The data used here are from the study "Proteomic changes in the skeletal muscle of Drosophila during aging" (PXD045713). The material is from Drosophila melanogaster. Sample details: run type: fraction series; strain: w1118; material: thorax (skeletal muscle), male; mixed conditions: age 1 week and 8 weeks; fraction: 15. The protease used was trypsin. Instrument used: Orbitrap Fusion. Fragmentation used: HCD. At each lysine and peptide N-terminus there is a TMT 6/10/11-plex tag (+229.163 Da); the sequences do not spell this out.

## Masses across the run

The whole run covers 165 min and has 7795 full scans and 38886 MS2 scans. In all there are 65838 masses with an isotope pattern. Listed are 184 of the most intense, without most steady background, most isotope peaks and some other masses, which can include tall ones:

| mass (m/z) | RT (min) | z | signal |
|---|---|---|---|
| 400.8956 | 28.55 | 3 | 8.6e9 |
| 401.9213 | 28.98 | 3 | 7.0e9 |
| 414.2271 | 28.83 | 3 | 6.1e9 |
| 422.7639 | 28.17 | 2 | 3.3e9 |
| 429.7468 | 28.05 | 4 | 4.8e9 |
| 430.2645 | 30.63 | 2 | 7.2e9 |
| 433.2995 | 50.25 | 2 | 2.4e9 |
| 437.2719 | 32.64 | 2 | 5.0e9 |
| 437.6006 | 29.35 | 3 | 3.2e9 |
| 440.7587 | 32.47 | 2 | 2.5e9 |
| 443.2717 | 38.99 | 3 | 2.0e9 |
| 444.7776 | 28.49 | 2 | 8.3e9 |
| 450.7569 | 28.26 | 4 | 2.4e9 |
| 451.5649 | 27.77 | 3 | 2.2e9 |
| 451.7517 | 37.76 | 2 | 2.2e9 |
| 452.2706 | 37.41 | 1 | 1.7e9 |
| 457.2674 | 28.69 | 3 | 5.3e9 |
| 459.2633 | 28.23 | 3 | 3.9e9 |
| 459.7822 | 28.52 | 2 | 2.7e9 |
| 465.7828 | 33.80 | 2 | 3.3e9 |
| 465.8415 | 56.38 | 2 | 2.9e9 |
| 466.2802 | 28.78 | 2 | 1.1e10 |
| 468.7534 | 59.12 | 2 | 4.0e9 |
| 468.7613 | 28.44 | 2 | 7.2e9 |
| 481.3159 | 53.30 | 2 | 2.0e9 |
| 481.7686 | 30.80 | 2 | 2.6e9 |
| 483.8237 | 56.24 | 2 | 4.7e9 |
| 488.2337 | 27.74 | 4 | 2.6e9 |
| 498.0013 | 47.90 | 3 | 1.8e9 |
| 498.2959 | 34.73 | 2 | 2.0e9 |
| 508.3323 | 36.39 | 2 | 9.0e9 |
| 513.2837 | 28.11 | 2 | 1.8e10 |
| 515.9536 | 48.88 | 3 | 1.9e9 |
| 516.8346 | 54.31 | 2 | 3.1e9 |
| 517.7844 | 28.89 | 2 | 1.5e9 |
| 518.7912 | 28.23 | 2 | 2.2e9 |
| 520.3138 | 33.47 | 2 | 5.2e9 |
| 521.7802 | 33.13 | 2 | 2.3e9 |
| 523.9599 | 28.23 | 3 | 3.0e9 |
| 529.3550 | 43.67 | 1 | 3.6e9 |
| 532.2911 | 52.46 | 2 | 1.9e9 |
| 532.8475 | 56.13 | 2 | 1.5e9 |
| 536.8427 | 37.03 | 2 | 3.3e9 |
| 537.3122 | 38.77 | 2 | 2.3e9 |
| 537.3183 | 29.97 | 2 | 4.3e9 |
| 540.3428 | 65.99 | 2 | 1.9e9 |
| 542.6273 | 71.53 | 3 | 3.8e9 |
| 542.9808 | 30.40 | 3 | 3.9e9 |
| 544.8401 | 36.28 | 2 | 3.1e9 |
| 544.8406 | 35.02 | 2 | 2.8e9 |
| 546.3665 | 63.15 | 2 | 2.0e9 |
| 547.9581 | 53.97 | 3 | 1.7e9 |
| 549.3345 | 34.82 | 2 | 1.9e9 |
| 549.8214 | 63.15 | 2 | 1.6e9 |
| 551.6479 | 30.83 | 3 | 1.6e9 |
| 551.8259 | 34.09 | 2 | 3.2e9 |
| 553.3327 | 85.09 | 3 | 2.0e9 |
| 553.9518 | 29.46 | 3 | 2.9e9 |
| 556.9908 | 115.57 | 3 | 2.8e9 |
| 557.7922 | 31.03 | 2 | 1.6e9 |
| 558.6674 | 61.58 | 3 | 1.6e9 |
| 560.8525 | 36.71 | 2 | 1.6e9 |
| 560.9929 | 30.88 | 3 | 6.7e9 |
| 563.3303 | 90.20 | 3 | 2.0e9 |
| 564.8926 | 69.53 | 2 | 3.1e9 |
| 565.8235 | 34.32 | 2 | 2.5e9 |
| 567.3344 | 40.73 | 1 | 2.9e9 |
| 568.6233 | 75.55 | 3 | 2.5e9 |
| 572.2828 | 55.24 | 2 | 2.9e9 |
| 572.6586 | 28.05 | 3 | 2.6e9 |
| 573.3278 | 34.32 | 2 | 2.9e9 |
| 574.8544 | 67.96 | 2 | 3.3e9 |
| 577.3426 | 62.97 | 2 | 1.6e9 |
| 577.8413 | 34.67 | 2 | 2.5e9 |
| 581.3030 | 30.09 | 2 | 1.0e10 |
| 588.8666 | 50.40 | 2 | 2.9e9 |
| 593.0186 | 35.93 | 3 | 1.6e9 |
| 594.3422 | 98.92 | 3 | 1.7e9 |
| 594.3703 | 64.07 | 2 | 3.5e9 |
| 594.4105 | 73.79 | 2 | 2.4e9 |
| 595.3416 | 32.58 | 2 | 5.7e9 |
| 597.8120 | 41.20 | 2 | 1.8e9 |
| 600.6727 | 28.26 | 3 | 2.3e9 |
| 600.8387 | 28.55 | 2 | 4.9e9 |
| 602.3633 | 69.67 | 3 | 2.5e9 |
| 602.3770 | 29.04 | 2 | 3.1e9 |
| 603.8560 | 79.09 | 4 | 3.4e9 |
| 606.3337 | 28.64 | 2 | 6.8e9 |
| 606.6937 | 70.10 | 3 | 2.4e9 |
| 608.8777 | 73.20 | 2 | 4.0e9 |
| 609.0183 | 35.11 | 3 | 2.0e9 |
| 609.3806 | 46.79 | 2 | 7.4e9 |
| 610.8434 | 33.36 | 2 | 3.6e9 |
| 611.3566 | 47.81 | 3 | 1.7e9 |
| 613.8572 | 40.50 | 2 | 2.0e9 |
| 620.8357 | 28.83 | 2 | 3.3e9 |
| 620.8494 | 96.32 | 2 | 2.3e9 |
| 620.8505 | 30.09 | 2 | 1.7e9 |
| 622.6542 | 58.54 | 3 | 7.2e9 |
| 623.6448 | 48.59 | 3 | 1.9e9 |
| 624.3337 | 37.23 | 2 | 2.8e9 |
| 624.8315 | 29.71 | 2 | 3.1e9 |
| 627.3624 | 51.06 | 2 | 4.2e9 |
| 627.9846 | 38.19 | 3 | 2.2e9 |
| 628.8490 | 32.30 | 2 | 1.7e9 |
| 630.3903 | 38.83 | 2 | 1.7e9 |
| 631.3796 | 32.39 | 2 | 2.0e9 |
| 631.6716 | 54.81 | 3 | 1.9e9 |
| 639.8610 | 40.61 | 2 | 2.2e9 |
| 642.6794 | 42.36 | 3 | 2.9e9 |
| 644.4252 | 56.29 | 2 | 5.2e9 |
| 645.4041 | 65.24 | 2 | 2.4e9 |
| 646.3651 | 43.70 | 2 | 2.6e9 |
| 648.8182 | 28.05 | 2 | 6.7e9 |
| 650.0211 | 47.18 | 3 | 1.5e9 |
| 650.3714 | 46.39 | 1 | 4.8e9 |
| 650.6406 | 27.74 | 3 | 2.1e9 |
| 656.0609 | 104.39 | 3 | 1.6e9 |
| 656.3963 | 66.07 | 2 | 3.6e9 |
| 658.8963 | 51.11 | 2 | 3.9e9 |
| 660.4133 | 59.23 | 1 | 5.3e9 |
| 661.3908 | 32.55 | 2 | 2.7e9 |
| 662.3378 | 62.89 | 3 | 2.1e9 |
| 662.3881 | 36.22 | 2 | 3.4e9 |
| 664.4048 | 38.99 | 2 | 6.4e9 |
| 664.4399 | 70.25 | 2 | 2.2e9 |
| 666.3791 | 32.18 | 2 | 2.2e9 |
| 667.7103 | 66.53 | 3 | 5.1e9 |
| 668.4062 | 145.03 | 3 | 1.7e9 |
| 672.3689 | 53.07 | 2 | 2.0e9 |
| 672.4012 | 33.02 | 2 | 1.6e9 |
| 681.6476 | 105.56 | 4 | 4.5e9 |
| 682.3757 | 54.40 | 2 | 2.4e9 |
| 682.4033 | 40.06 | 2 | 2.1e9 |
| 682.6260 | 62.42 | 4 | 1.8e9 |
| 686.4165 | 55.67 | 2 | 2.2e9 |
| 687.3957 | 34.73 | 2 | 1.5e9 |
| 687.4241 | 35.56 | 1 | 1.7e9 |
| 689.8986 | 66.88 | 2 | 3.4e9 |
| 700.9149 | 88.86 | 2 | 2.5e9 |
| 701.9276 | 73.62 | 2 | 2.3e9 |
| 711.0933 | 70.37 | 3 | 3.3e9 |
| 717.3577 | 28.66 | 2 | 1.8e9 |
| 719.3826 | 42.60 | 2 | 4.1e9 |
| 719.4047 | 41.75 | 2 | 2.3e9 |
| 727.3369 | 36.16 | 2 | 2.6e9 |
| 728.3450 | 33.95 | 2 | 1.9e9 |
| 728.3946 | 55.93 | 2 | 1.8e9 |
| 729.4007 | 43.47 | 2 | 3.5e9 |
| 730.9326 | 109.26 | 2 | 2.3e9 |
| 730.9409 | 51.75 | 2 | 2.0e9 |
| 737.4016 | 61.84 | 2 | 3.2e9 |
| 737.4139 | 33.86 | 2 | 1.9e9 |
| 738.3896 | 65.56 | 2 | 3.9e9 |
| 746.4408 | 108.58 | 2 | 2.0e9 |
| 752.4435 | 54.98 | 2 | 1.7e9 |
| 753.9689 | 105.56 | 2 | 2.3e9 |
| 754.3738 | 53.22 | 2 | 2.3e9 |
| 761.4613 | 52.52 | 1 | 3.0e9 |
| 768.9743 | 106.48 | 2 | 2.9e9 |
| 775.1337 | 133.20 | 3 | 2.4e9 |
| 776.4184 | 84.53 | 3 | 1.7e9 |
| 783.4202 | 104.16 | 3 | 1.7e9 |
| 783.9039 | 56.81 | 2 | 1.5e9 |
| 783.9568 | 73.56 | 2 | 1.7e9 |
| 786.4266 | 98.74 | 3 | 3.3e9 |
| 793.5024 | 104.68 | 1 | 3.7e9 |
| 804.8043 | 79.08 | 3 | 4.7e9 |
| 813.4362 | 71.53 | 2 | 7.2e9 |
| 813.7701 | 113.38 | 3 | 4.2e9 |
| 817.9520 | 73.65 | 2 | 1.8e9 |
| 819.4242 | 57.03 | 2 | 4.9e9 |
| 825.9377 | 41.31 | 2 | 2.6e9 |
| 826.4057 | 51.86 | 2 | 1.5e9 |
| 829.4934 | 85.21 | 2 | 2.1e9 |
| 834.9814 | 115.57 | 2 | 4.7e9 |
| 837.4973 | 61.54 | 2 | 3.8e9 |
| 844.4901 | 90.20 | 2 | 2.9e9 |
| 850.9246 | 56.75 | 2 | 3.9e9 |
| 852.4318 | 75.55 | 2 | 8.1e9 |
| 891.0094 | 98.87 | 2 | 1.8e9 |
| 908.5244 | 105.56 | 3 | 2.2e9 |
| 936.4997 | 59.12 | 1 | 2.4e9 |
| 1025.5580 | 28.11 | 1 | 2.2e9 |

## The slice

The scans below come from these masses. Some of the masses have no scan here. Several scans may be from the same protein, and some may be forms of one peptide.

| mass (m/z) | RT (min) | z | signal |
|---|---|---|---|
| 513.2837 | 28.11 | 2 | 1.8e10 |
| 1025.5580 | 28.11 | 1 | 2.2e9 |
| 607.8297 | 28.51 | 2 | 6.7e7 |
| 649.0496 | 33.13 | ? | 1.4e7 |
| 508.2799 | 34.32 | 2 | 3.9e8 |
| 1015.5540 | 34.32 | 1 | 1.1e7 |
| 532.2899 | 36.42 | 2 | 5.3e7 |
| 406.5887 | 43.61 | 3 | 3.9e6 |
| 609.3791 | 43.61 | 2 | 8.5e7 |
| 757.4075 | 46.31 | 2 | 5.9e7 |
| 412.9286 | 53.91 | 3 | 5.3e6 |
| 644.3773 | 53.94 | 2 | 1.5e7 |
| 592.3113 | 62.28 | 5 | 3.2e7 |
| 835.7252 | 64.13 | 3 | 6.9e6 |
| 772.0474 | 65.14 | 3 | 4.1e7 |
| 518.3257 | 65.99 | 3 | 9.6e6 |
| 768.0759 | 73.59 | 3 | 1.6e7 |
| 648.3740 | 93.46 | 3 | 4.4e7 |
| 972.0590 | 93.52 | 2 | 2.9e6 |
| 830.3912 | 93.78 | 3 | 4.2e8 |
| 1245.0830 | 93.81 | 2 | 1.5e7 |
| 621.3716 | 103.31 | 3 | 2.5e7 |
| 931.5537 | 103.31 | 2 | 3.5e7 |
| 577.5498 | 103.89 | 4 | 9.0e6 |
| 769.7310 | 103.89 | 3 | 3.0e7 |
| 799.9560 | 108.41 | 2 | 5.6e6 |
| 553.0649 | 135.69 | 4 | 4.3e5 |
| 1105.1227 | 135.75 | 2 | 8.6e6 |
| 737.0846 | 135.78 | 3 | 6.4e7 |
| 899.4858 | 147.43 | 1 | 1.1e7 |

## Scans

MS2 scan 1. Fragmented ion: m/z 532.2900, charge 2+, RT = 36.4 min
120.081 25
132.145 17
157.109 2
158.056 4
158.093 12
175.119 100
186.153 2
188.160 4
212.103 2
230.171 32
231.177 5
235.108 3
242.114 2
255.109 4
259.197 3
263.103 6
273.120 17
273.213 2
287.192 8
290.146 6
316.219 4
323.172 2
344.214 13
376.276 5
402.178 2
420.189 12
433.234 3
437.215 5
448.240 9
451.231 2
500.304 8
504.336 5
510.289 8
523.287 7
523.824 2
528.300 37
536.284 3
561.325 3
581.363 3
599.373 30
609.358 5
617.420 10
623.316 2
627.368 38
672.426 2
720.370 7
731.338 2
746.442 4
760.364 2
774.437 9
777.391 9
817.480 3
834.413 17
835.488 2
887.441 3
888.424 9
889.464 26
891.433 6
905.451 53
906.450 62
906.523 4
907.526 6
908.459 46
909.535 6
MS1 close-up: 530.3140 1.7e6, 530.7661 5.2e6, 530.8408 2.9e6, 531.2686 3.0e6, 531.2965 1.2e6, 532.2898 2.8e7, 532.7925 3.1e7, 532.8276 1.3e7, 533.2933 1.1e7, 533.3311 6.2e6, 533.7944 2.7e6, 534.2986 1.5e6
Peak annotations: y1 (175.119); y2 (290.146); y3 (437.215); y4 (536.284); y5 (623.316); y6 (720.370); y7 (777.391); b1 (287.192); b2 (344.214); b4 (528.300); b5 (627.368); b6 (774.437); b7 (889.464); y1-H2O (157.109); y1-NH3 (158.093); y2-NH3 (273.120); y3-NH3 (420.189); y7-NH3 (760.364); b4-H2O (510.289); b5-H2O (609.358); a1 (259.197); a2 (316.219); a4 (500.304); a5 (599.373); a6 (746.442); prec-H2O++ (523.287); int. FD-CO (235.108); int. GPS (242.114); int. FD (263.103); immonium F (120.081); whole tag (230.171)
Hits: {"GGPSVFDR": 0.99}
Source protein: Mf5 protein (Mf, Q9VFC7)

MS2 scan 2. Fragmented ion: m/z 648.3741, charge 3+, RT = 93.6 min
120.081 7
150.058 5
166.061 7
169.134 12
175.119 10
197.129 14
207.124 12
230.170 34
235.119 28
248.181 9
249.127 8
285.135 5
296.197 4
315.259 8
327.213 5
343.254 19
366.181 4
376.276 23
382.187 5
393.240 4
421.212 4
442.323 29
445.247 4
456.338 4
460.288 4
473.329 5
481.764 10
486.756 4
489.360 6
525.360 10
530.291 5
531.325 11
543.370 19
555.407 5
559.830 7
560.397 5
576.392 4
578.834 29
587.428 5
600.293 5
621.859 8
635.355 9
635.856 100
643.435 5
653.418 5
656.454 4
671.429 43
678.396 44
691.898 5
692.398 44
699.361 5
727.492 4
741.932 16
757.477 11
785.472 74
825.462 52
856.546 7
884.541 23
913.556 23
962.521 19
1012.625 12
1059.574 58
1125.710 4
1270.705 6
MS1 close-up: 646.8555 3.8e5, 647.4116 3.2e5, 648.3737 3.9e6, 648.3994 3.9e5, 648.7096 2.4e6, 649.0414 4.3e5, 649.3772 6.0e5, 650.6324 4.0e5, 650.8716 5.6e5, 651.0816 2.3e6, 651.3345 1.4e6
Peak annotations: y1 (175.119); y4 (460.288); y5 (531.325); y6 (678.396); y7 (825.462); y8 (962.521); y8++ (481.764); y9 (1059.574); y9++ (530.291); b1 (343.254); b2 (442.323); b3 (543.370); b4 (671.429); b5 (785.472); b6 (884.541); b8++ (559.830); b3-H2O (525.360); b4-H2O (653.418); a1 (315.259); a4 (643.435); a5 (757.477); a6 (856.546); int. VP-CO (169.134); int. VP (197.129); int. PH-CO (207.124); int. PH (235.119); int. HF (285.135); int. FFA (366.181); int. PHF (382.187); int. PHFFA (600.293); int. PHFFAV (699.361); immonium F (120.081); whole tag (230.170)
Hits: {"IVTQNVPHFFAVVSR": 0.99}
Source protein: Ankyrin, isoform B (Ank, Q0KIE7)

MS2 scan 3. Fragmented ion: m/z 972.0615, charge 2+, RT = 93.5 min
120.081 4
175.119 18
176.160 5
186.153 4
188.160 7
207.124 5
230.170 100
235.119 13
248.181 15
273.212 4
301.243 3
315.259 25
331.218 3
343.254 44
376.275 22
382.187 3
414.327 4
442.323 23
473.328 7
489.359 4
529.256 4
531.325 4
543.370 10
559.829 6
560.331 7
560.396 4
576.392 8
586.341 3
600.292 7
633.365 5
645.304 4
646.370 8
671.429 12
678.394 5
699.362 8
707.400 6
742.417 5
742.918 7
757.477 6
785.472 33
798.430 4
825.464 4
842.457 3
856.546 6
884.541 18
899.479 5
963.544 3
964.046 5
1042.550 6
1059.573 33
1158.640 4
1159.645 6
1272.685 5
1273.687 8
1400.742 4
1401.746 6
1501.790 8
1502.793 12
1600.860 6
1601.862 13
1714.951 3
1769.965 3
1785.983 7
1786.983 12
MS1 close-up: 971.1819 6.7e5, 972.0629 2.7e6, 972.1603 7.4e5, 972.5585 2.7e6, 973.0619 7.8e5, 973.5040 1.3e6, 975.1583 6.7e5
Same neutral mass as scan 2, at another charge and at about the same time. Shared peaks include scan 2's b5, b6, b8++, y1, y5, y6, y7 and y9.
Peak annotations: y1 (175.119); y5 (531.325); y6 (678.394); y7 (825.464); y9 (1059.573); y10 (1158.640); y11 (1272.685); y12 (1400.742); y13 (1501.790); y14 (1600.860); b1 (343.254); b2 (442.323); b3 (543.370); b4 (671.429); b5 (785.472); b6 (884.541); b8++ (559.829); b9++ (633.365); b11++ (742.417); y9-NH3 (1042.550); a1 (315.259); a2 (414.327); a5 (757.477); a6 (856.546); prec-NH3++ (963.544); int. PH-CO (207.124); int. PH (235.119); int. PHF (382.187); int. PHFF (529.256); int. PHFFA (600.292); int. PHFFAV (699.362); immonium F (120.081); whole tag (230.170); b8++ iso1 (560.331); b11++ iso1 (742.918); prec-NH3++ iso1 (964.046); y10 iso1 (1159.645); y12 iso1 (1401.746); y13 iso1 (1502.793)
Hits: {"IVTQNVPHFFAVVSR": 0.99}
Source protein: Ankyrin, isoform B (Ank, Q0KIE7)

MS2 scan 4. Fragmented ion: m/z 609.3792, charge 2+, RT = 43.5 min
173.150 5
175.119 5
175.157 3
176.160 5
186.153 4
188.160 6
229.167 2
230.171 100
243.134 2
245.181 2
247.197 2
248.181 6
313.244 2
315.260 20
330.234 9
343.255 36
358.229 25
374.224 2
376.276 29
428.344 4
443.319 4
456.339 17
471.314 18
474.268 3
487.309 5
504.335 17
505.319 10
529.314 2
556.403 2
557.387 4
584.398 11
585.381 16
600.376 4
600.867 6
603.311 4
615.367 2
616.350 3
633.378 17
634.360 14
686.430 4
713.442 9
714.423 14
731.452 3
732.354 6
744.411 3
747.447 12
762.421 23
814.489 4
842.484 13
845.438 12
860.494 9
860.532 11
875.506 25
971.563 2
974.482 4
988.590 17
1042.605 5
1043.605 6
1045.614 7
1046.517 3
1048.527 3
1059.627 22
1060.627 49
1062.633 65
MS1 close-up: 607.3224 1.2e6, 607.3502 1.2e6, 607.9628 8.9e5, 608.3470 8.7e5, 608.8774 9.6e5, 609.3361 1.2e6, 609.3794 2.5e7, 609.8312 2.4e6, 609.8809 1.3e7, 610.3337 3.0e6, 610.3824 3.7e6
Peak annotations: y1 (376.276); y2 (505.319); y3 (634.360); y4 (747.447); y4++ (374.224); y6 (875.506); b1 (343.255); b3 (471.314); b4 (584.398); b5 (713.442); b6 (842.484); y2-H2O (487.309); y3-H2O (616.350); a1 (315.260); a3 (443.319); a4 (556.403); a6 (814.489); prec-H2O++ (600.376); prec-NH3++ (600.867); whole tag (230.171)
Hits: {"IGAIEEK": 0.90}
Source protein: Ankyrin, isoform B (Ank, Q0KIE7)

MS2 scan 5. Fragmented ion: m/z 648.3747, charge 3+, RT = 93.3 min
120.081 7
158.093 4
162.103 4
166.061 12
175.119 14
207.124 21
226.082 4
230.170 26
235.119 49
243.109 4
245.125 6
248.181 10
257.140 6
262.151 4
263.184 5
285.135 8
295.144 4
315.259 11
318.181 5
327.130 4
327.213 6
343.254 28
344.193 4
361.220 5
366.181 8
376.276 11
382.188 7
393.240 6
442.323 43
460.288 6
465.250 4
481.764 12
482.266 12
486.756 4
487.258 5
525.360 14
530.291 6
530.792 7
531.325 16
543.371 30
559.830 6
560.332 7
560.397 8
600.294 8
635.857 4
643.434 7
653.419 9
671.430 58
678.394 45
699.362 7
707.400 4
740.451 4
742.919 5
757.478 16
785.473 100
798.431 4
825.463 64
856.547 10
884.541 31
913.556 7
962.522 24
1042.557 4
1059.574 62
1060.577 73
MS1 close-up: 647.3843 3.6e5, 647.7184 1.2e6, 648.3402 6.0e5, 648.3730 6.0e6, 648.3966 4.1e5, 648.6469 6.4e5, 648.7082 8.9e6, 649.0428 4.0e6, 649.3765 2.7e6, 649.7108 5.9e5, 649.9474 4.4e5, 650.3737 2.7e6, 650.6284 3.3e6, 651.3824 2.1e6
Same precursor as scan 2 and at about the same time. The peaks in common include scan 2's y4, y5, y6, y7, y8, y8++, y9 and y9++.
Peak annotations: y1 (175.119); y2 (262.151); y3 (361.220); y4 (460.288); y5 (531.325); y6 (678.394); y7 (825.463); y8 (962.522); y8++ (481.764); y9 (1059.574); y9++ (530.291); b1 (343.254); b2 (442.323); b3 (543.371); b4 (671.430); b5 (785.473); b6 (884.541); b8++ (559.830); y1-NH3 (158.093); y2-NH3 (245.125); y3-NH3 (344.193); y9-NH3 (1042.557); b3-H2O (525.360); b4-H2O (653.419); a1 (315.259); a4 (643.434); a5 (757.478); a6 (856.547); int. PH-CO (207.124); int. PH (235.119); int. QN (243.109); int. HF-CO (257.140); int. HF (285.135); int. FF (295.144); int. FAV (318.181); int. FFA (366.181); int. PHF (382.188); int. FFAV (465.250); int. PHFFA (600.294); int. PHFFAV (699.362); immonium F (120.081); whole tag (230.170); y8++ iso1 (482.266); y9++ iso1 (530.792); b8++ iso1 (560.332); y9 iso1 (1060.577)
Hits: {"IVTQNVPHFFAVVSR": 0.99}
Source protein: Ankyrin, isoform B (Ank, Q0KIE7)

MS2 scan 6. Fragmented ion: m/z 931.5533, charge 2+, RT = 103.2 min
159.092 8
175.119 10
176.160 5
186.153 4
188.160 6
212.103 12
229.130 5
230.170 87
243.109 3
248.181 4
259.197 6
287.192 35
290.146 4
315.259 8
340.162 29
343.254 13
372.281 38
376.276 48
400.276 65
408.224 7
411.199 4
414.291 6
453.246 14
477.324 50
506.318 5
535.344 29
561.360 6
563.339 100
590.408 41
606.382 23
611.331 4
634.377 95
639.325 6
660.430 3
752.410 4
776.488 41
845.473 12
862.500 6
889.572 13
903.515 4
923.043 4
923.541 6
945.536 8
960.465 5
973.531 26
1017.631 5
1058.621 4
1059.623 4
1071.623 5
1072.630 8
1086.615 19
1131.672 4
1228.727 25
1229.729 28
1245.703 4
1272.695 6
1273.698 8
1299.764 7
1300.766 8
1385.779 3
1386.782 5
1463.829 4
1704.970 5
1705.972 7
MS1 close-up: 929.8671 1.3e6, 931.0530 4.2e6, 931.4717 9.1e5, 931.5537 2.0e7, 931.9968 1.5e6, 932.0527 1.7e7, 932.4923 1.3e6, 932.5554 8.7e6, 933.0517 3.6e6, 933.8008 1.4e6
Peak annotations: y1 (376.276); y2 (477.324); y3 (590.408); y4 (776.488); y5 (889.572); y6 (1017.631); y7 (1131.672); y8 (1228.727); y9 (1299.764); b1 (287.192); b2 (400.276); b3 (563.339); b4 (634.377); b6 (845.473); b7 (973.531); b8 (1086.615); b9 (1272.695); b10 (1385.779); a1 (259.197); a2 (372.281); a3 (535.344); a4 (606.382); a7 (945.536); a8 (1058.621); prec-NH3++ (923.043); int. PN (212.103); int. NQ (243.109); int. PNQ (340.162); int. APNQ (411.199); int. PNQL (453.246); int. PNQLW (639.325); int. PNQLWL (752.410); immonium W (159.092); whole tag (230.170); prec-NH3++ iso1 (923.541); a8 iso1 (1059.623); y8 iso1 (1229.729); b9 iso1 (1273.698); y9 iso1 (1300.766); b10 iso1 (1386.782)
Hits: {"GLYAPNQLWLTK": 0.99}
Source protein: Signal peptidase complex catalytic subunit SEC11 (twr, Q3YMT4)

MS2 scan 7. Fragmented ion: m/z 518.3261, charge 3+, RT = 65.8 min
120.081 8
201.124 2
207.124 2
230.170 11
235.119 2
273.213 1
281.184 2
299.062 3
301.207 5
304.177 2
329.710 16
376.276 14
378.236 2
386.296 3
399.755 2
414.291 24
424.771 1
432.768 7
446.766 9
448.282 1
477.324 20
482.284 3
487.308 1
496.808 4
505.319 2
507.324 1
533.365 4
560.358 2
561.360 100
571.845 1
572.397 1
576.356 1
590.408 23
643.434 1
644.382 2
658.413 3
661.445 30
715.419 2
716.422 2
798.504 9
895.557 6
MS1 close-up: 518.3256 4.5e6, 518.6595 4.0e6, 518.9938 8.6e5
Peak annotations: y1 (376.276); y2 (477.324); y3 (590.408); y4 (661.445); y5 (798.504); y5++ (399.755); y6 (895.557); y6++ (448.282); y7++ (496.808); b1 (301.207); b2 (414.291); b3 (561.360); b4 (658.413); b6++ (446.766); b7++ (482.284); y3-H2O (572.397); y4-H2O (643.434); a1 (273.213); a2 (386.296); a3 (533.365); int. PH-CO (207.124); int. PH (235.119); immonium F (120.081); whole tag (230.170)
Hits: {"AIFPPHALTK": 0.99}
Source protein: Ankyrin, isoform B (Ank, Q0KIE7)

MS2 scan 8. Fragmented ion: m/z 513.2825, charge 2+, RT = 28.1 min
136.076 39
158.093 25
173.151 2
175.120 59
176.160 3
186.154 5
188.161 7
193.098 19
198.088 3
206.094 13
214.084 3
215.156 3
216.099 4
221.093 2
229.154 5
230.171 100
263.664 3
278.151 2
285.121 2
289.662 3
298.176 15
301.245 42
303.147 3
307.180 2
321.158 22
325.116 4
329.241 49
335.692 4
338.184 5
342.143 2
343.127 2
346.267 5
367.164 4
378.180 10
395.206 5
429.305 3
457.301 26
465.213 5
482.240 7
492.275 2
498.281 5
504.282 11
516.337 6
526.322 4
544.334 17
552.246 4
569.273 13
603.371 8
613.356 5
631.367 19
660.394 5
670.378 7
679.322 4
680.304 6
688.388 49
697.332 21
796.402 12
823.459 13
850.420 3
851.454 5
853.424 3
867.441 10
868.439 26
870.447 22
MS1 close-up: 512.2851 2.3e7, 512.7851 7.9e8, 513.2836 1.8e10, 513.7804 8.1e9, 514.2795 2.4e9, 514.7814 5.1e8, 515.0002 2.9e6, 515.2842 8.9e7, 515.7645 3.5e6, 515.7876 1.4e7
Peak annotations: y1 (175.120); y2 (338.184); y3 (395.206); y4 (482.240); y5 (569.273); y6 (697.332); b1 (329.241); b2 (457.301); b3 (544.334); b4 (631.367); b5 (688.388); b6 (851.454); y1-NH3 (158.093); y2-NH3 (321.158); y3-NH3 (378.180); y4-NH3 (465.213); y5-NH3 (552.246); y6-H2O (679.322); y6-NH3 (680.304); b3-H2O (526.322); b4-H2O (613.356); b5-H2O (670.378); a1 (301.245); a2 (429.305); a3 (516.337); a4 (603.371); a5 (660.394); a6 (823.459); prec-H2O++ (504.282); int. GY-CO (193.098); int. QS-H2O (198.088); int. QS (216.099); int. GY (221.093); immonium Y (136.076); whole tag (230.171)
Hits: {"VQSSGYR": 0.99}
Source protein: Mf5 protein (Mf, Q9VFC7)

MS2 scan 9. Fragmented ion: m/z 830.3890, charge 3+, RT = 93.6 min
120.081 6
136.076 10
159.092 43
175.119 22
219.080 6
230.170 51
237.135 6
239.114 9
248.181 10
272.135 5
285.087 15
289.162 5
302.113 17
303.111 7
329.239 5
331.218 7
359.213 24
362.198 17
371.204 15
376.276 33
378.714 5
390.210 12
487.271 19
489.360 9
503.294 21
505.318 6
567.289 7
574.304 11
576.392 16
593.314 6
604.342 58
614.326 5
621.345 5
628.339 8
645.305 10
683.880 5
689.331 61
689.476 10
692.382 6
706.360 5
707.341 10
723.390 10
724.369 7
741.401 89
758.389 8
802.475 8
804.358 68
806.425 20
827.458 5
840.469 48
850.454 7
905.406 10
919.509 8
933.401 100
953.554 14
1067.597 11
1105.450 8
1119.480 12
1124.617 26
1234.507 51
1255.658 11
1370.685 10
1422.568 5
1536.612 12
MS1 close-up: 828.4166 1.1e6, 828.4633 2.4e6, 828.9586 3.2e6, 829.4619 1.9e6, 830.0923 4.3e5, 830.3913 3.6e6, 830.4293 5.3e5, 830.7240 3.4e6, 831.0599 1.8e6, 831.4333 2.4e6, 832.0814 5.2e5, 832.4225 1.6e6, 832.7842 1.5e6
Peak annotations: y1 (175.119); y2 (289.162); y3 (390.210); y4 (503.294); y5 (604.342); y6 (741.401); y6++ (371.204); y7 (840.469); y8 (953.554); y9 (1067.597); y10 (1124.617); y11 (1255.658); y11++ (628.339); y12 (1370.685); b1 (359.213); b2 (487.271); b3 (574.304); b4 (689.331); b5 (804.358); b6 (933.401); b7 (1119.480); b8 (1234.507); b10 (1422.568); b11 (1536.612); y2-NH3 (272.135); y6-H2O (723.390); y6-NH3 (724.369); y6-H2O++ (362.198); a1 (331.218); a6 (905.406); int. VH (237.135); int. HT (239.114); int. WD (302.113); int. MGN (303.111); immonium W (159.092); whole tag (230.170)
Hits: {"EQSDDEWDMGNLVHTLTNR": 0.99}
Source protein: 1,4-alpha-glucan branching enzyme (AGBE-RA, U3NIM6)

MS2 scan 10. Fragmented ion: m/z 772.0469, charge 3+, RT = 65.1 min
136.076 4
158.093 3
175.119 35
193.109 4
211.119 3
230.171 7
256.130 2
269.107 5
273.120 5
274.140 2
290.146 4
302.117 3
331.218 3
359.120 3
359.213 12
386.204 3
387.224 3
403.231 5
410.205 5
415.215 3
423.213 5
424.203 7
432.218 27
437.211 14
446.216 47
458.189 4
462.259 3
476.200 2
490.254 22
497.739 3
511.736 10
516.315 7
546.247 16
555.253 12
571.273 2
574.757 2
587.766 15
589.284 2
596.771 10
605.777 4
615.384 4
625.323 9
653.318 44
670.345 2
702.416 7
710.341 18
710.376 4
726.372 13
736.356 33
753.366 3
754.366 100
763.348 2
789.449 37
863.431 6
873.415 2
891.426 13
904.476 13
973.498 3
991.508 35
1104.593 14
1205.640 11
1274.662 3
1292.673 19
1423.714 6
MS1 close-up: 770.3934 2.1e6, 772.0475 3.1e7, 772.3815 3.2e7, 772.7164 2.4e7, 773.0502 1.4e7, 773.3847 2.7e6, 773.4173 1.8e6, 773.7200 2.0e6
Peak annotations: y1 (175.119); y2 (290.146); y3 (403.231); y4 (516.315); y5 (615.384); y6 (702.416); y7 (789.449); y8 (904.476); y9 (991.508); y10 (1104.593); y11 (1205.640); y12 (1292.673); y13 (1423.714); b1 (359.213); b2 (490.254); b3 (653.318); b4 (754.366); b5 (891.426); b5++ (446.216); b6++ (511.736); b7++ (555.253); b8++ (605.777); b11++ (763.348); y1-NH3 (158.093); y2-NH3 (273.120); y3-NH3 (386.204); y9-H2O (973.498); y12-H2O (1274.662); b4-H2O (736.356); b5-H2O (873.415); b5-H2O++ (437.211); b7-H2O++ (546.247); b8-H2O++ (596.771); a1 (331.218); a2 (462.259); a3 (625.323); a4 (726.372); a5 (863.431); int. SSV-H2O (256.130); int. HM (269.107); int. SSV (274.140); int. SSVI (387.224); immonium Y (136.076); whole tag (230.171)
Hits: {"EMYTHMSTLSDSSVIIDR": 0.99}
Source protein: 1,4-alpha-glucan branching enzyme (AGBE-RA, U3NIM6)

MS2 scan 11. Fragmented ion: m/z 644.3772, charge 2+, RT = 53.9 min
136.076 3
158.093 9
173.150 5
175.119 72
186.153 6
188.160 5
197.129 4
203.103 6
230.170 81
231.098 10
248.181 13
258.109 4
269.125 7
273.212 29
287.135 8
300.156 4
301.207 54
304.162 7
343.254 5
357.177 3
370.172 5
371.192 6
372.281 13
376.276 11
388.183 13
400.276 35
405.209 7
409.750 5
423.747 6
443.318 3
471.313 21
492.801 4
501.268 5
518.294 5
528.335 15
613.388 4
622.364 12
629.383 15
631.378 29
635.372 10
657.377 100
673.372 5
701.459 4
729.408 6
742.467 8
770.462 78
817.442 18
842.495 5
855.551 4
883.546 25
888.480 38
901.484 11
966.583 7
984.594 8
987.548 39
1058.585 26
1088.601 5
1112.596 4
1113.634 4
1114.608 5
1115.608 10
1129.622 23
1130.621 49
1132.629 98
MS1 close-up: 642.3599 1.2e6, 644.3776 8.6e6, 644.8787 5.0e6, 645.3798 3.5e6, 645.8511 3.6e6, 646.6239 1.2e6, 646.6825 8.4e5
Peak annotations: y1 (175.119); y2 (304.162); y3 (405.209); y4 (518.294); y5 (631.378); y7 (817.442); y8 (888.480); y9 (987.548); b1 (301.207); b2 (400.276); b3 (471.313); b4 (528.335); b5 (657.377); b6 (770.462); b7 (883.546); b8 (984.594); b9 (1113.634); y1-NH3 (158.093); y2-NH3 (287.135); y3-NH3 (388.183); y4-NH3 (501.268); b8-H2O (966.583); a1 (273.212); a2 (372.281); a3 (443.318); a5 (629.383); a6 (742.467); a7 (855.551); prec-H2O++ (635.372); int. TE-CO (203.103); int. TE (231.098); int. AGE (258.109); int. GEL (300.156); int. VAGE (357.177); int. AGEL (371.192); whole tag (230.170)
Hits: {"AVAGELLTER": 0.99}
Source protein: SET and MYND domain containing, arthropod-specific, member 4, isoform A (SmydA-4, Q9VZ41)

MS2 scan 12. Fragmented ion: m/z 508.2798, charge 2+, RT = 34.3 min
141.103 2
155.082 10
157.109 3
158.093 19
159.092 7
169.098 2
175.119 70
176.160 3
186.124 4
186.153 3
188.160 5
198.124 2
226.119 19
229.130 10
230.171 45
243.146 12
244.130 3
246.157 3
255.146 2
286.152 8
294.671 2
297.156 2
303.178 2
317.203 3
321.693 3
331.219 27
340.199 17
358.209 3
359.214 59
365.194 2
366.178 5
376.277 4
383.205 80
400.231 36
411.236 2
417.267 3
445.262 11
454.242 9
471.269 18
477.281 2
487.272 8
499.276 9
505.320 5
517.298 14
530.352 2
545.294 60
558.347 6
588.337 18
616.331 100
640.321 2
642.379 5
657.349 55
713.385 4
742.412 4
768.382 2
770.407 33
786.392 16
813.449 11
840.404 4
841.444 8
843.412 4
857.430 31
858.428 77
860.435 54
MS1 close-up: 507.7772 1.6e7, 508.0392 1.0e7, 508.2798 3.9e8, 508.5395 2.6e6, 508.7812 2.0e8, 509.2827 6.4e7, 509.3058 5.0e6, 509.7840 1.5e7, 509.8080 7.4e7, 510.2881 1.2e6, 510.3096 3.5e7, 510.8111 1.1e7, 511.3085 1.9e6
Peak annotations: y1 (175.119); y2 (246.157); y3 (303.178); y4 (400.231); y5 (471.269); y6 (657.349); b1 (359.214); b2 (545.294); b3 (616.331); b4 (713.385); b5 (770.407); b6 (841.444); y1-H2O (157.109); y1-NH3 (158.093); y2-NH3 (229.130); y3-NH3 (286.152); y4-NH3 (383.205); y5-NH3 (454.242); y6-NH3 (640.321); a1 (331.219); a2 (517.298); a3 (588.337); a5 (742.412); a6 (813.449); prec-H2O++ (499.276); int. AP-CO (141.103); int. PG (155.082); int. AP (169.098); int. APG (226.119); int. APGA (297.156); immonium W (159.092); whole tag (230.171)
Hits: {"EWAPGAR": 0.99}
Source protein: 1,4-alpha-glucan branching enzyme (AGBE-RA, U3NIM6)

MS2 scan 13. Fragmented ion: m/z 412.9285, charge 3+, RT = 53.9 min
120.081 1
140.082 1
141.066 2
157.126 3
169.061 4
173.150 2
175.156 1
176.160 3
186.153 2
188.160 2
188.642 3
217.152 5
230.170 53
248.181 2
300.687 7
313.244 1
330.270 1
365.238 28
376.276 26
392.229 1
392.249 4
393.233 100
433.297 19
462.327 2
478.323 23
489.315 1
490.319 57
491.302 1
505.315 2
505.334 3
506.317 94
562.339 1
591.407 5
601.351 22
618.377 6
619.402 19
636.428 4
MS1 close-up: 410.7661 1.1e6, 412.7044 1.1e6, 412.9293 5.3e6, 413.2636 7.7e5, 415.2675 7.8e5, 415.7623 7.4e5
Peak annotations: y1 (376.276); y1++ (188.642); y2 (433.297); y2++ (217.152); y3 (490.319); y4 (618.377); b1 (393.233); b2 (506.317); b3 (619.402); y4-NH3 (601.351); a1 (365.238); a2 (478.323); a3 (591.407); whole tag (230.170)
Hits: {"YLLQGGK": 0.98}
Source protein: Large ribosomal subunit protein uL13 (RpL13A, Q9VNE9)

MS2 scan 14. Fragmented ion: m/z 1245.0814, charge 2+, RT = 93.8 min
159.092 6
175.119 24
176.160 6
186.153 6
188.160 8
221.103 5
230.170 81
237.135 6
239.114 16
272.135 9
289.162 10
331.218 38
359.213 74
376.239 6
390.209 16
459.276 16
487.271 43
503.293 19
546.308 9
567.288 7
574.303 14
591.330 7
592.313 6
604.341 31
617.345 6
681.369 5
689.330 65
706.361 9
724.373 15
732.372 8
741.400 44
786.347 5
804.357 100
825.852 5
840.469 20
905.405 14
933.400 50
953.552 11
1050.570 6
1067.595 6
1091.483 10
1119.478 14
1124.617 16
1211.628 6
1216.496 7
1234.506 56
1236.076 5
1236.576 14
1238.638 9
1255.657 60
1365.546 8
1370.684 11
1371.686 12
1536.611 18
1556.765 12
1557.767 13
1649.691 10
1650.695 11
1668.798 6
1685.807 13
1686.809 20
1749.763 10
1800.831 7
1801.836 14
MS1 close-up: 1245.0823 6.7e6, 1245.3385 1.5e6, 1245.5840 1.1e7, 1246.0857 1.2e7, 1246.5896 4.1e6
Same neutral mass as scan 9, in a different charge state and at about the same time. Shared peaks include that scan's y5, y6, y7, y8, y9, y10, y11 and y12.
Peak annotations: y1 (175.119); y2 (289.162); y3 (390.209); y4 (503.293); y5 (604.341); y6 (741.400); y7 (840.469); y8 (953.552); y9 (1067.595); y10 (1124.617); y11 (1255.657); y12 (1370.684); y13 (1556.765); y14 (1685.807); y15 (1800.831); b1 (359.213); b2 (487.271); b3 (574.303); b4 (689.330); b5 (804.357); b6 (933.400); b7 (1119.478); b8 (1234.506); b9 (1365.546); b11 (1536.611); b12 (1649.691); y2-NH3 (272.135); y6-NH3 (724.373); y9-NH3 (1050.570); y11-NH3 (1238.638); b5-H2O (786.347); b8-H2O (1216.496); a1 (331.218); a2 (459.276); a3 (546.308); a6 (905.405); a7 (1091.483); prec-H2O++ (1236.076); prec-NH3++ (1236.576); int. HT-H2O (221.103); int. VH (237.135); int. HT (239.114); immonium W (159.092); whole tag (230.170); y12 iso1 (1371.686); y13 iso1 (1557.767); b12 iso1 (1650.695); y14 iso1 (1686.809); y15 iso1 (1801.836)
Hits: {"EQSDDEWDMGNLVHTLTNR": 0.99}
Source protein: 1,4-alpha-glucan branching enzyme (AGBE-RA, U3NIM6)

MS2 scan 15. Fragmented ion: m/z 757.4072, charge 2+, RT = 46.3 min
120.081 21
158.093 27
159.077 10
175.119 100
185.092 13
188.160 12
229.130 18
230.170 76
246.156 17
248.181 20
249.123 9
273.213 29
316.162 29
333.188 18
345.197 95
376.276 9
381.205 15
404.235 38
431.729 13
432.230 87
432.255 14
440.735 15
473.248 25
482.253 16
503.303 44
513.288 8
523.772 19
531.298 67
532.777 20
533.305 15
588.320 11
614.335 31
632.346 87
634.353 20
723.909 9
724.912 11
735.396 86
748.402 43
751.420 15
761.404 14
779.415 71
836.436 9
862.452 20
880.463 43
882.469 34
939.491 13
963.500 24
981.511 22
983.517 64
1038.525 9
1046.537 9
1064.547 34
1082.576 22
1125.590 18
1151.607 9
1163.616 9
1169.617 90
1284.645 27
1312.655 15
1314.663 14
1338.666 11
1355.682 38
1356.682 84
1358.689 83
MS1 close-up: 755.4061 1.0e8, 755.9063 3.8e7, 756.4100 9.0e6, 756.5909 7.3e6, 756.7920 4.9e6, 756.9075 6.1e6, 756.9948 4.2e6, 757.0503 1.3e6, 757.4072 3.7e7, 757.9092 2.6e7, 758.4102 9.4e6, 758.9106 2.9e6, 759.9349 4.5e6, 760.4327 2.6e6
Peak annotations: y1 (175.119); y2 (246.156); y3 (333.188); y4 (432.255); y5 (533.305); y6 (634.353); y7 (735.396); y8 (882.469); y9 (983.517); y11 (1169.617); b1 (345.197); b2 (432.230); b3 (531.298); b4 (632.346); b5 (779.415); b6 (880.463); b7 (981.511); y1-NH3 (158.093); y2-NH3 (229.130); y3-NH3 (316.162); y11-H2O (1151.607); b3-H2O (513.288); b4-H2O (614.335); b5-H2O (761.404); b6-H2O (862.452); b7-H2O (963.500); b8-H2O (1064.547); b9-H2O (1163.616); a2 (404.235); a3 (503.303); a5 (751.420); prec-H2O++ (748.402); int. SA (159.077); int. TF (249.123); immonium F (120.081); whole tag (230.170)
Hits: {"DSVTFTTTVSAR": 0.99}
Source protein: Ankyrin, isoform B (Ank, Q0KIE7)

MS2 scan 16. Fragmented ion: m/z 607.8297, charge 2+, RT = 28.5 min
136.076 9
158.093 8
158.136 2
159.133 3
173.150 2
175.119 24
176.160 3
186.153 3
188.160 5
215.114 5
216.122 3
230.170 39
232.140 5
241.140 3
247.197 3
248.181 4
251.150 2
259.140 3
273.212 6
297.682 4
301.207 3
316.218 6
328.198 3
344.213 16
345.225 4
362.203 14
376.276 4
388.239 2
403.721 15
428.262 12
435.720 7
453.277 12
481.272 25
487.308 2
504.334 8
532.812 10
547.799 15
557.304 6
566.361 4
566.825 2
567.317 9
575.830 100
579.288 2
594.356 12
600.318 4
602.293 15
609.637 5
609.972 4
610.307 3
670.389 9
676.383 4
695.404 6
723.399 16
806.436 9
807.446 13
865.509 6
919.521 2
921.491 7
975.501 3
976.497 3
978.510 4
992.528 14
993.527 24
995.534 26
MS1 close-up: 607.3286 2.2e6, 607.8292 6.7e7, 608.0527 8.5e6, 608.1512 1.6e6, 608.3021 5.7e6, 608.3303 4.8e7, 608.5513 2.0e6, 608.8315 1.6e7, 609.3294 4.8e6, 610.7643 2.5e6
Peak annotations: y1 (175.119); y2 (232.140); y3 (345.225); b1 (344.213); b2 (481.272); b3 (594.356); b4 (723.399); b4++ (362.203); b5++ (435.720); y1-NH3 (158.093); y2-NH3 (215.114); y3-NH3 (328.198); y4-CH4SO (428.262); y5-CH4SO (557.304); y6-CH4SO (670.389); y7-CH4SO (807.446); b5-CH4SO (806.436); b6-CH4SO (919.521); a1 (316.218); a2 (453.277); a3 (566.361); a4 (695.404); prec-CH4SO++ (575.830); whole tag (230.170)
Hits: {"NHLEM[Oxidation]IGR": 0.99}
Source protein: Mf5 protein (Mf, Q9VFC7)

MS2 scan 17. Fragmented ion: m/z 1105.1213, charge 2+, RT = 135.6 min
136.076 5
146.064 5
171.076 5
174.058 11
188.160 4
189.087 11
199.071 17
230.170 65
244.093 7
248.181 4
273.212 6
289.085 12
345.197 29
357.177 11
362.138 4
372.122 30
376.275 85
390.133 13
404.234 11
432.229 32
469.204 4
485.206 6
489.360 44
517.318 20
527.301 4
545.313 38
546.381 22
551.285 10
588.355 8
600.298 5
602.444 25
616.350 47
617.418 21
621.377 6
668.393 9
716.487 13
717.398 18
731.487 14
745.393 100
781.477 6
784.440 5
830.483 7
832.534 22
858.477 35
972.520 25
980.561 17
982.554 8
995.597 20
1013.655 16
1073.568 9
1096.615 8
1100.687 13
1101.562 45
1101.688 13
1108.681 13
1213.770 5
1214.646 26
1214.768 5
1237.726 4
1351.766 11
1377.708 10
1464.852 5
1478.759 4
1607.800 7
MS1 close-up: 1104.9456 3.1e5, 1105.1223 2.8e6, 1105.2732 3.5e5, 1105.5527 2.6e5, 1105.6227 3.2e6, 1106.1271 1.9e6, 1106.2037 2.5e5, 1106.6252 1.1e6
Peak annotations: y1 (376.275); y2 (489.360); y3 (602.444); y4 (731.487); y5 (832.534); y6 (995.597); y7 (1108.681); y8 (1237.726); y9 (1351.766); y10 (1464.852); b1 (345.197); b2 (432.229); b3 (545.313); b4 (616.350); b5 (745.393); b6 (858.477); b7 (972.520); b8 (1101.562); b9 (1214.646); b10 (1377.708); b11 (1478.759); b12 (1607.800); b3-H2O (527.301); a2 (404.234); a3 (517.318); a4 (588.355); a5 (717.398); a6 (830.483); a8 (1073.568); prec-NH3++ (1096.615); int. NE (244.093); int. EIN (357.177); immonium Y (136.076); whole tag (230.170)
Hits: {"DSLAEINELYTEIIK": 0.99}
Source protein: Tripeptidyl-peptidase 2 (TppII, Q9V6K1)

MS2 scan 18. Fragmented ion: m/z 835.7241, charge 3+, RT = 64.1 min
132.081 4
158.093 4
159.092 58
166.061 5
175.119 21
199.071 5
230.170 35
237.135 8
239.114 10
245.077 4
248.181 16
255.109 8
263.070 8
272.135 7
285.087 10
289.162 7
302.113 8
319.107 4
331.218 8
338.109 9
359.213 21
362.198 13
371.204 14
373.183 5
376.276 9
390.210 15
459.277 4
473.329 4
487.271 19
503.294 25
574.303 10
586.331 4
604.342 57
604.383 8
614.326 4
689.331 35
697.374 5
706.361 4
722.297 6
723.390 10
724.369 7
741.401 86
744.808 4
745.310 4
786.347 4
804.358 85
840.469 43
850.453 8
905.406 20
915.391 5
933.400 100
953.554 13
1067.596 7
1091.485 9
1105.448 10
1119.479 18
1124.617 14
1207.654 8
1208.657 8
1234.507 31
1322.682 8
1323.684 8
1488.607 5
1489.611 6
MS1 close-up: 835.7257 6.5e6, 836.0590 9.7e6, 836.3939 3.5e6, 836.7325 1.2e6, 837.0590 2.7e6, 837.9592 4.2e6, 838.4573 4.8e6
Against scan 14, the neutral mass is about 16.00 Da heavier. The peaks in common include that scan's y3, y4, y5, y6, y7, y8, y9 and y10.
Peak annotations: y1 (175.119); y2 (289.162); y3 (390.210); y4 (503.294); y5 (604.342); y6 (741.401); y6++ (371.204); y7 (840.469); y8 (953.554); y9 (1067.596); y10 (1124.617); b1 (359.213); b2 (487.271); b3 (574.303); b4 (689.331); b5 (804.358); b6 (933.400); b7 (1119.479); b8 (1234.507); y1-NH3 (158.093); y2-NH3 (272.135); y3-NH3 (373.183); y5-H2O (586.331); y6-H2O (723.390); y6-NH3 (724.369); y6-H2O++ (362.198); y11-CH4SO (1207.654); y12-CH4SO (1322.682); b5-H2O (786.347); b6-H2O (915.391); b11-CH4SO (1488.607); a1 (331.218); a2 (459.277); a6 (905.406); a7 (1091.485); int. VH (237.135); int. HT (239.114); int. DE (245.077); int. DM[Oxidation] (263.070); int. WD (302.113); int. M[Oxidation]GN (319.107); immonium W (159.092); whole tag (230.170); y11-CH4SO iso1 (1208.657); y12-CH4SO iso1 (1323.684); b11-CH4SO iso1 (1489.611)
Hits: {"EQSDDEWDM[Oxidation]GNLVHTLTNR": 0.99}
Source protein: 1,4-alpha-glucan branching enzyme (AGBE-RA, U3NIM6)

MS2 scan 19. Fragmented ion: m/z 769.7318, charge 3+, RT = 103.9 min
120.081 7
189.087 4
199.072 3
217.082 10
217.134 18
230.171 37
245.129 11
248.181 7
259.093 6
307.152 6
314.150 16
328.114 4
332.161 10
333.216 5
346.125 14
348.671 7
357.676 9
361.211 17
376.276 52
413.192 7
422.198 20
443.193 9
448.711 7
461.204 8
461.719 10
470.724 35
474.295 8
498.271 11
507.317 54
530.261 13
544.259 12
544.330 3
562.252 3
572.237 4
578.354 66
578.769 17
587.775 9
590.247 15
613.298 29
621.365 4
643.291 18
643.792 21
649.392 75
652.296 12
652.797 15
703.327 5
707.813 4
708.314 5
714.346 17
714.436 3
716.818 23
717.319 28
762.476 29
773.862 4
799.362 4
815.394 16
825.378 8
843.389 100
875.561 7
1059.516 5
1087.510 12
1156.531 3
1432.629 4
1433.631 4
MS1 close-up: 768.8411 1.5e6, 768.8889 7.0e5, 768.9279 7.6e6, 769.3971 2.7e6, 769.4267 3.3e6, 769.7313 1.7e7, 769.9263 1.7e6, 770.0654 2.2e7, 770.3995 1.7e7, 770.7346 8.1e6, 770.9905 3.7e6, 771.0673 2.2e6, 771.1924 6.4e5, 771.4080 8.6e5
Peak annotations: y1 (376.276); y2 (507.317); y3 (578.354); y4 (649.392); y5 (762.476); y6 (875.561); b1 (361.211); b2 (498.271); b3 (613.298); b3++ (307.152); b4 (714.346); b4++ (357.676); b5 (843.389); b5++ (422.198); b6++ (470.724); b7 (1087.510); b7++ (544.259); b8++ (587.775); b9++ (652.296); b10 (1432.629); b10++ (716.818); b4-H2O++ (348.671); b5-H2O (825.378); b5-H2O++ (413.192); b6-H2O++ (461.719); b8-H2O (1156.531); b8-H2O++ (578.769); b9-H2O++ (643.291); b10-H2O++ (707.813); a1 (333.216); a5 (815.394); a7 (1059.516); int. DT-CO (189.087); int. DT-H2O (199.072); int. DT (217.082); int. PF-CO (217.134); int. PF (245.129); int. EE (259.093); int. PFS-H2O (314.150); int. DTE-H2O (328.114); int. PFS (332.161); int. DTE (346.125); int. EPFS (461.204); int. PFSEE (590.247); int. PFSEEL (703.327); immonium F (120.081); whole tag (230.171); b9-H2O++ iso1 (643.792); b9++ iso1 (652.797); b10-H2O++ iso1 (708.314); b10++ iso1 (717.319); b10 iso1 (1433.631)
Hits: {"MHDTEPFSEELLAAMK": 0.99}
Source protein: G protein alpha o subunit (Galphao, P16378)

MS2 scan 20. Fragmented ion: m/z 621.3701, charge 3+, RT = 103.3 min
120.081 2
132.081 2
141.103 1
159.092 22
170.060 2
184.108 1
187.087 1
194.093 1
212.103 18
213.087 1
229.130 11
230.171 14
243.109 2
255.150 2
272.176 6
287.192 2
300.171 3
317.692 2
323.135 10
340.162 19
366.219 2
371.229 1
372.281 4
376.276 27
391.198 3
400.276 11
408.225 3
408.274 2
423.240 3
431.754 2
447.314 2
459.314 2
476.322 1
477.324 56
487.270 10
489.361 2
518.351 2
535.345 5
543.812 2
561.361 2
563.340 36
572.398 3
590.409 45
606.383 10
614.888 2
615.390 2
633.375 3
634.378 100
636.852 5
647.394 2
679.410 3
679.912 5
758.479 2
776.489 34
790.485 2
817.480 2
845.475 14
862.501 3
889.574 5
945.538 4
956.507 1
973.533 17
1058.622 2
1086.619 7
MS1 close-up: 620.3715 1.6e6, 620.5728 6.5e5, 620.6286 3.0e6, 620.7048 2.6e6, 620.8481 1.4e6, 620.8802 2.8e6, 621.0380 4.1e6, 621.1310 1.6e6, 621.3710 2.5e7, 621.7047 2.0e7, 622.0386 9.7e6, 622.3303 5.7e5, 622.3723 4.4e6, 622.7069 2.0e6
The same neutral mass as scan 6, at another charge and at about the same time. Shared peaks include that scan's b6, b7, b8, y1, y2, y3, y4 and y5.
Peak annotations: y1 (376.276); y2 (477.324); y3 (590.409); y4 (776.489); y5 (889.574); b1 (287.192); b2 (400.276); b3 (563.340); b4 (634.378); b6 (845.475); b7 (973.533); b8 (1086.619); y2-H2O (459.314); y3-H2O (572.398); y4-H2O (758.479); b7-NH3 (956.507); a2 (372.281); a3 (535.345); a4 (606.383); a6 (817.480); a7 (945.538); a8 (1058.622); int. PN-CO (184.108); int. PN (212.103); int. NQ (243.109); int. LW-CO (272.176); int. LW (300.171); int. PNQ (340.162); immonium W (159.092); whole tag (230.171)
Hits: {"GLYAPNQLWLTK": 0.99}
Source protein: Signal peptidase complex catalytic subunit SEC11 (twr, Q3YMT4)

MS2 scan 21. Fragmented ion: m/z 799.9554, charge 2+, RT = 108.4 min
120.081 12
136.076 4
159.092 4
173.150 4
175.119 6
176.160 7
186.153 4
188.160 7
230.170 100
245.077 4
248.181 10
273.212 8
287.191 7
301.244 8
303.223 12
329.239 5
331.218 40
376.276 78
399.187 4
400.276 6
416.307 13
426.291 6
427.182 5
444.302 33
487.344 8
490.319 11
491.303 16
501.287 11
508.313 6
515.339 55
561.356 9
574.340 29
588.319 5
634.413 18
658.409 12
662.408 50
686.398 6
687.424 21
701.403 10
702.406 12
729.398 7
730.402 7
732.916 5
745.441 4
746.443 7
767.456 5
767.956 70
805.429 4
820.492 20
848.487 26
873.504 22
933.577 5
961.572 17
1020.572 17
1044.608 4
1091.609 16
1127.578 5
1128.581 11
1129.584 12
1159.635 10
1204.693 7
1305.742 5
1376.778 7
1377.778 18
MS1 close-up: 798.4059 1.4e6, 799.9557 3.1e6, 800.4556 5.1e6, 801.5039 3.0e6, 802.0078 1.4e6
Peak annotations: y1 (376.276); y2 (491.303); b1 (331.218); b2 (444.302); b3 (515.339); b4 (662.408); b5 (848.487); b6 (961.572); y3-CH4SO (574.340); y4-CH4SO (687.424); y5-CH4SO (873.504); y6-CH4SO (1020.572); y7-CH4SO (1091.609); y8-CH4SO (1204.693); b2-H2O (426.291); b7-CH4SO (1044.608); b8-CH4SO (1159.635); a1 (303.223); a2 (416.307); a3 (487.344); a4 (634.413); a5 (820.492); a6 (933.577); prec-CH4SO++ (767.956); immonium F (120.081); immonium W (159.092); whole tag (230.170)
Hits: {"TIAFWLM[Oxidation]DK": 0.99}
Source protein: 1,4-alpha-glucan branching enzyme (AGBE-RA, U3NIM6)

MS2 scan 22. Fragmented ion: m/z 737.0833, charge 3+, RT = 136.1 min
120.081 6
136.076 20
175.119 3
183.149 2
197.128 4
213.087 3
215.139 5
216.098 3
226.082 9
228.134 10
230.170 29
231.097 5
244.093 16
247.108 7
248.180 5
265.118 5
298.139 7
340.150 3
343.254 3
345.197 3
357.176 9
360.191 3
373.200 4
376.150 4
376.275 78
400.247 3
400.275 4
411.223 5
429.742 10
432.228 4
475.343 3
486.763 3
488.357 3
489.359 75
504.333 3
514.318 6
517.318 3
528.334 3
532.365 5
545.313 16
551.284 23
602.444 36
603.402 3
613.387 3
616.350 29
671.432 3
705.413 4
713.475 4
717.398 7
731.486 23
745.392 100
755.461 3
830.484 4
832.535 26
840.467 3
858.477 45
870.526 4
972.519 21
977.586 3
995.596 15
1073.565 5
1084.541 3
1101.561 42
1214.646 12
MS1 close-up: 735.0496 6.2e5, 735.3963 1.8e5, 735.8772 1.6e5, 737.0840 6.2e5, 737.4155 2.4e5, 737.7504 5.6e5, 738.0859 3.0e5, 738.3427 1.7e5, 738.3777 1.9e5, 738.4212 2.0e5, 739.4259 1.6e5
The same neutral mass as scan 17, in a different charge state and at about the same time. Recurring here: that scan's b8, b9, y1, y2, y3, y4, y5 and y6.
Peak annotations: y1 (376.275); y2 (489.359); y3 (602.444); y4 (731.486); y5 (832.535); y6 (995.596); b1 (345.197); b2 (432.228); b3 (545.313); b4 (616.350); b5 (745.392); b6 (858.477); b7 (972.519); b8 (1101.561); b9 (1214.646); y4-H2O (713.475); y6-H2O (977.586); b6-H2O (840.467); b8-NH3 (1084.541); a3 (517.318); a5 (717.398); a6 (830.484); a8 (1073.565); int. TE-H2O (213.087); int. NE-CO (216.098); int. NE-H2O (226.082); int. IN (228.134); int. TE (231.097); int. NE (244.093); int. YT-H2O (247.108); int. YT (265.118); int. EIN (357.176); immonium Y (136.076); whole tag (230.170)
Hits: {"DSLAEINELYTEIIK": 0.99}
Source protein: Tripeptidyl-peptidase 2 (TppII, Q9V6K1)

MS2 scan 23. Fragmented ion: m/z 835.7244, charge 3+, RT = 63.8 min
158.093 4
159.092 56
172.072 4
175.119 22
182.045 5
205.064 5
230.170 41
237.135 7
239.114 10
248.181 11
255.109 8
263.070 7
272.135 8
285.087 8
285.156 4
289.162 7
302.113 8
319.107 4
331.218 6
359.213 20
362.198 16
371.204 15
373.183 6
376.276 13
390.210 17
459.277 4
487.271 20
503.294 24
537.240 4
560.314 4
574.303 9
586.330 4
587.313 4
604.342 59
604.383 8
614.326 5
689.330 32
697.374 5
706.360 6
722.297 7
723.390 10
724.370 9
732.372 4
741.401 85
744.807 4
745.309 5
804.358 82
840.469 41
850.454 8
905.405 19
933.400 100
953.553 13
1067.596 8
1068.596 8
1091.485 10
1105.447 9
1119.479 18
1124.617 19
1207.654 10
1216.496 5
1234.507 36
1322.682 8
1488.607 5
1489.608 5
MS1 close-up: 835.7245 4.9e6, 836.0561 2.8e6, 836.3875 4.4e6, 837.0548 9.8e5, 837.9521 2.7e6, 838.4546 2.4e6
Same precursor as scan 18 and at about the same time. The peaks in common include scan 18's y4, y5, y6, y6++, y7, y8, y9 and y10.
Peak annotations: y1 (175.119); y2 (289.162); y3 (390.210); y4 (503.294); y5 (604.342); y6 (741.401); y6++ (371.204); y7 (840.469); y8 (953.553); y9 (1067.596); y10 (1124.617); b1 (359.213); b2 (487.271); b3 (574.303); b4 (689.330); b5 (804.358); b6 (933.400); b7 (1119.479); b8 (1234.507); y1-NH3 (158.093); y2-NH3 (272.135); y3-NH3 (373.183); y5-H2O (586.330); y5-NH3 (587.313); y6-H2O (723.390); y6-NH3 (724.370); y6-H2O++ (362.198); y11-CH4SO (1207.654); y12-CH4SO (1322.682); b8-H2O (1216.496); b11-CH4SO (1488.607); a1 (331.218); a2 (459.277); a6 (905.405); a7 (1091.485); int. GN (172.072); int. M[Oxidation]G (205.064); int. VH (237.135); int. HT (239.114); int. DM[Oxidation] (263.070); int. GNL (285.156); int. WD (302.113); int. M[Oxidation]GN (319.107); immonium W (159.092); whole tag (230.170); y9 iso1 (1068.596); b11-CH4SO iso1 (1489.608)
Hits: {"EQSDDEWDM[Oxidation]GNLVHTLTNR": 0.99}
Source protein: 1,4-alpha-glucan branching enzyme (AGBE-RA, U3NIM6)

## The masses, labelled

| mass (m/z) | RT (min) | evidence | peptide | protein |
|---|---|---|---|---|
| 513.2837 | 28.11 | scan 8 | VQSSGYR | Mf5 protein (Q9VFC7) |
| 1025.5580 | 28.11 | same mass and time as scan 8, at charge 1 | VQSSGYR | Mf5 protein (Q9VFC7) |
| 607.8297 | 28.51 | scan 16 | NHLEM[Oxidation]IGR | Mf5 protein (Q9VFC7) |
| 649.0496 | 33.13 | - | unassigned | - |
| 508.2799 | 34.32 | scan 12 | EWAPGAR | AGBE-RA |
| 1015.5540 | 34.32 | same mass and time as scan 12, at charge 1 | EWAPGAR | AGBE-RA |
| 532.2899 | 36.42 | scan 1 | GGPSVFDR | Mf5 protein (Q9VFC7) |
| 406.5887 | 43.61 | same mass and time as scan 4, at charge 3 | IGAIEEK | Ank |
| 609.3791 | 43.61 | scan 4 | IGAIEEK | Ank |
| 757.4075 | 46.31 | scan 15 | DSVTFTTTVSAR | Ank |
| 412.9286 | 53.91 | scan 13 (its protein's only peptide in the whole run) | YLLQGGK | RpL13A (rests on one peptide) |
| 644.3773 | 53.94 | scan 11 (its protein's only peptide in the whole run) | AVAGELLTER | SmydA-4 (rests on one peptide) |
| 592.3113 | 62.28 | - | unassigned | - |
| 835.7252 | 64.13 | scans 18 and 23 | EQSDDEWDM[Oxidation]GNLVHTLTNR | AGBE-RA |
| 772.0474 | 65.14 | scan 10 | EMYTHMSTLSDSSVIIDR | AGBE-RA |
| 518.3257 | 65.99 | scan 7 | AIFPPHALTK | Ank |
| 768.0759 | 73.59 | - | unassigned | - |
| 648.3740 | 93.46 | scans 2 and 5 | IVTQNVPHFFAVVSR | Ank |
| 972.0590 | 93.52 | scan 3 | IVTQNVPHFFAVVSR | Ank |
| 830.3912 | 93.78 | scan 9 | EQSDDEWDMGNLVHTLTNR | AGBE-RA |
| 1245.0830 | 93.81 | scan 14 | EQSDDEWDMGNLVHTLTNR | AGBE-RA |
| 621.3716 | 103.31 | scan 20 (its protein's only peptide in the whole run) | GLYAPNQLWLTK | twr (rests on one peptide) |
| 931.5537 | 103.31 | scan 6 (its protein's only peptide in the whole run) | GLYAPNQLWLTK | twr (rests on one peptide) |
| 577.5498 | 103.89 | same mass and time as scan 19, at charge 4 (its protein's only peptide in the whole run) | MHDTEPFSEELLAAMK | Galphao (rests on one peptide) |
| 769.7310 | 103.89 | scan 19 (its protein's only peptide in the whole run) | MHDTEPFSEELLAAMK | Galphao (rests on one peptide) |
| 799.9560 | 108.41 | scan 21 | TIAFWLM[Oxidation]DK | AGBE-RA |
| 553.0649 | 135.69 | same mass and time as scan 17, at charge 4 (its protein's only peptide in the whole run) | DSLAEINELYTEIIK | TppII (rests on one peptide) |
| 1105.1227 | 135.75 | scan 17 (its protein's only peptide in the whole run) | DSLAEINELYTEIIK | TppII (rests on one peptide) |
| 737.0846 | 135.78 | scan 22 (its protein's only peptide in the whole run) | DSLAEINELYTEIIK | TppII (rests on one peptide) |
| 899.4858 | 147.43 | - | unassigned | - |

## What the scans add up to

- Scans 1, 8 and 16: 3 peptides of Mf5 protein (Mf, Q9VFC7). These scans cover residues 4-11, 70-76 and 197-204 of its 365 residues.
- Scans 2, 3, 4, 5, 7 and 15: 4 peptides of Ankyrin, isoform B (Ank, Q0KIE7). These scans cover residues 825-831, 1064-1078, 1103-1112 and 1213-1224 of its 1549 residues.
- Scans 9, 10, 12, 14, 18, 21 and 23: 4 peptides of 1,4-alpha-glucan branching enzyme (AGBE-RA, U3NIM6). These scans cover residues 108-114, 473-491 and 513-539 of its 724 residues.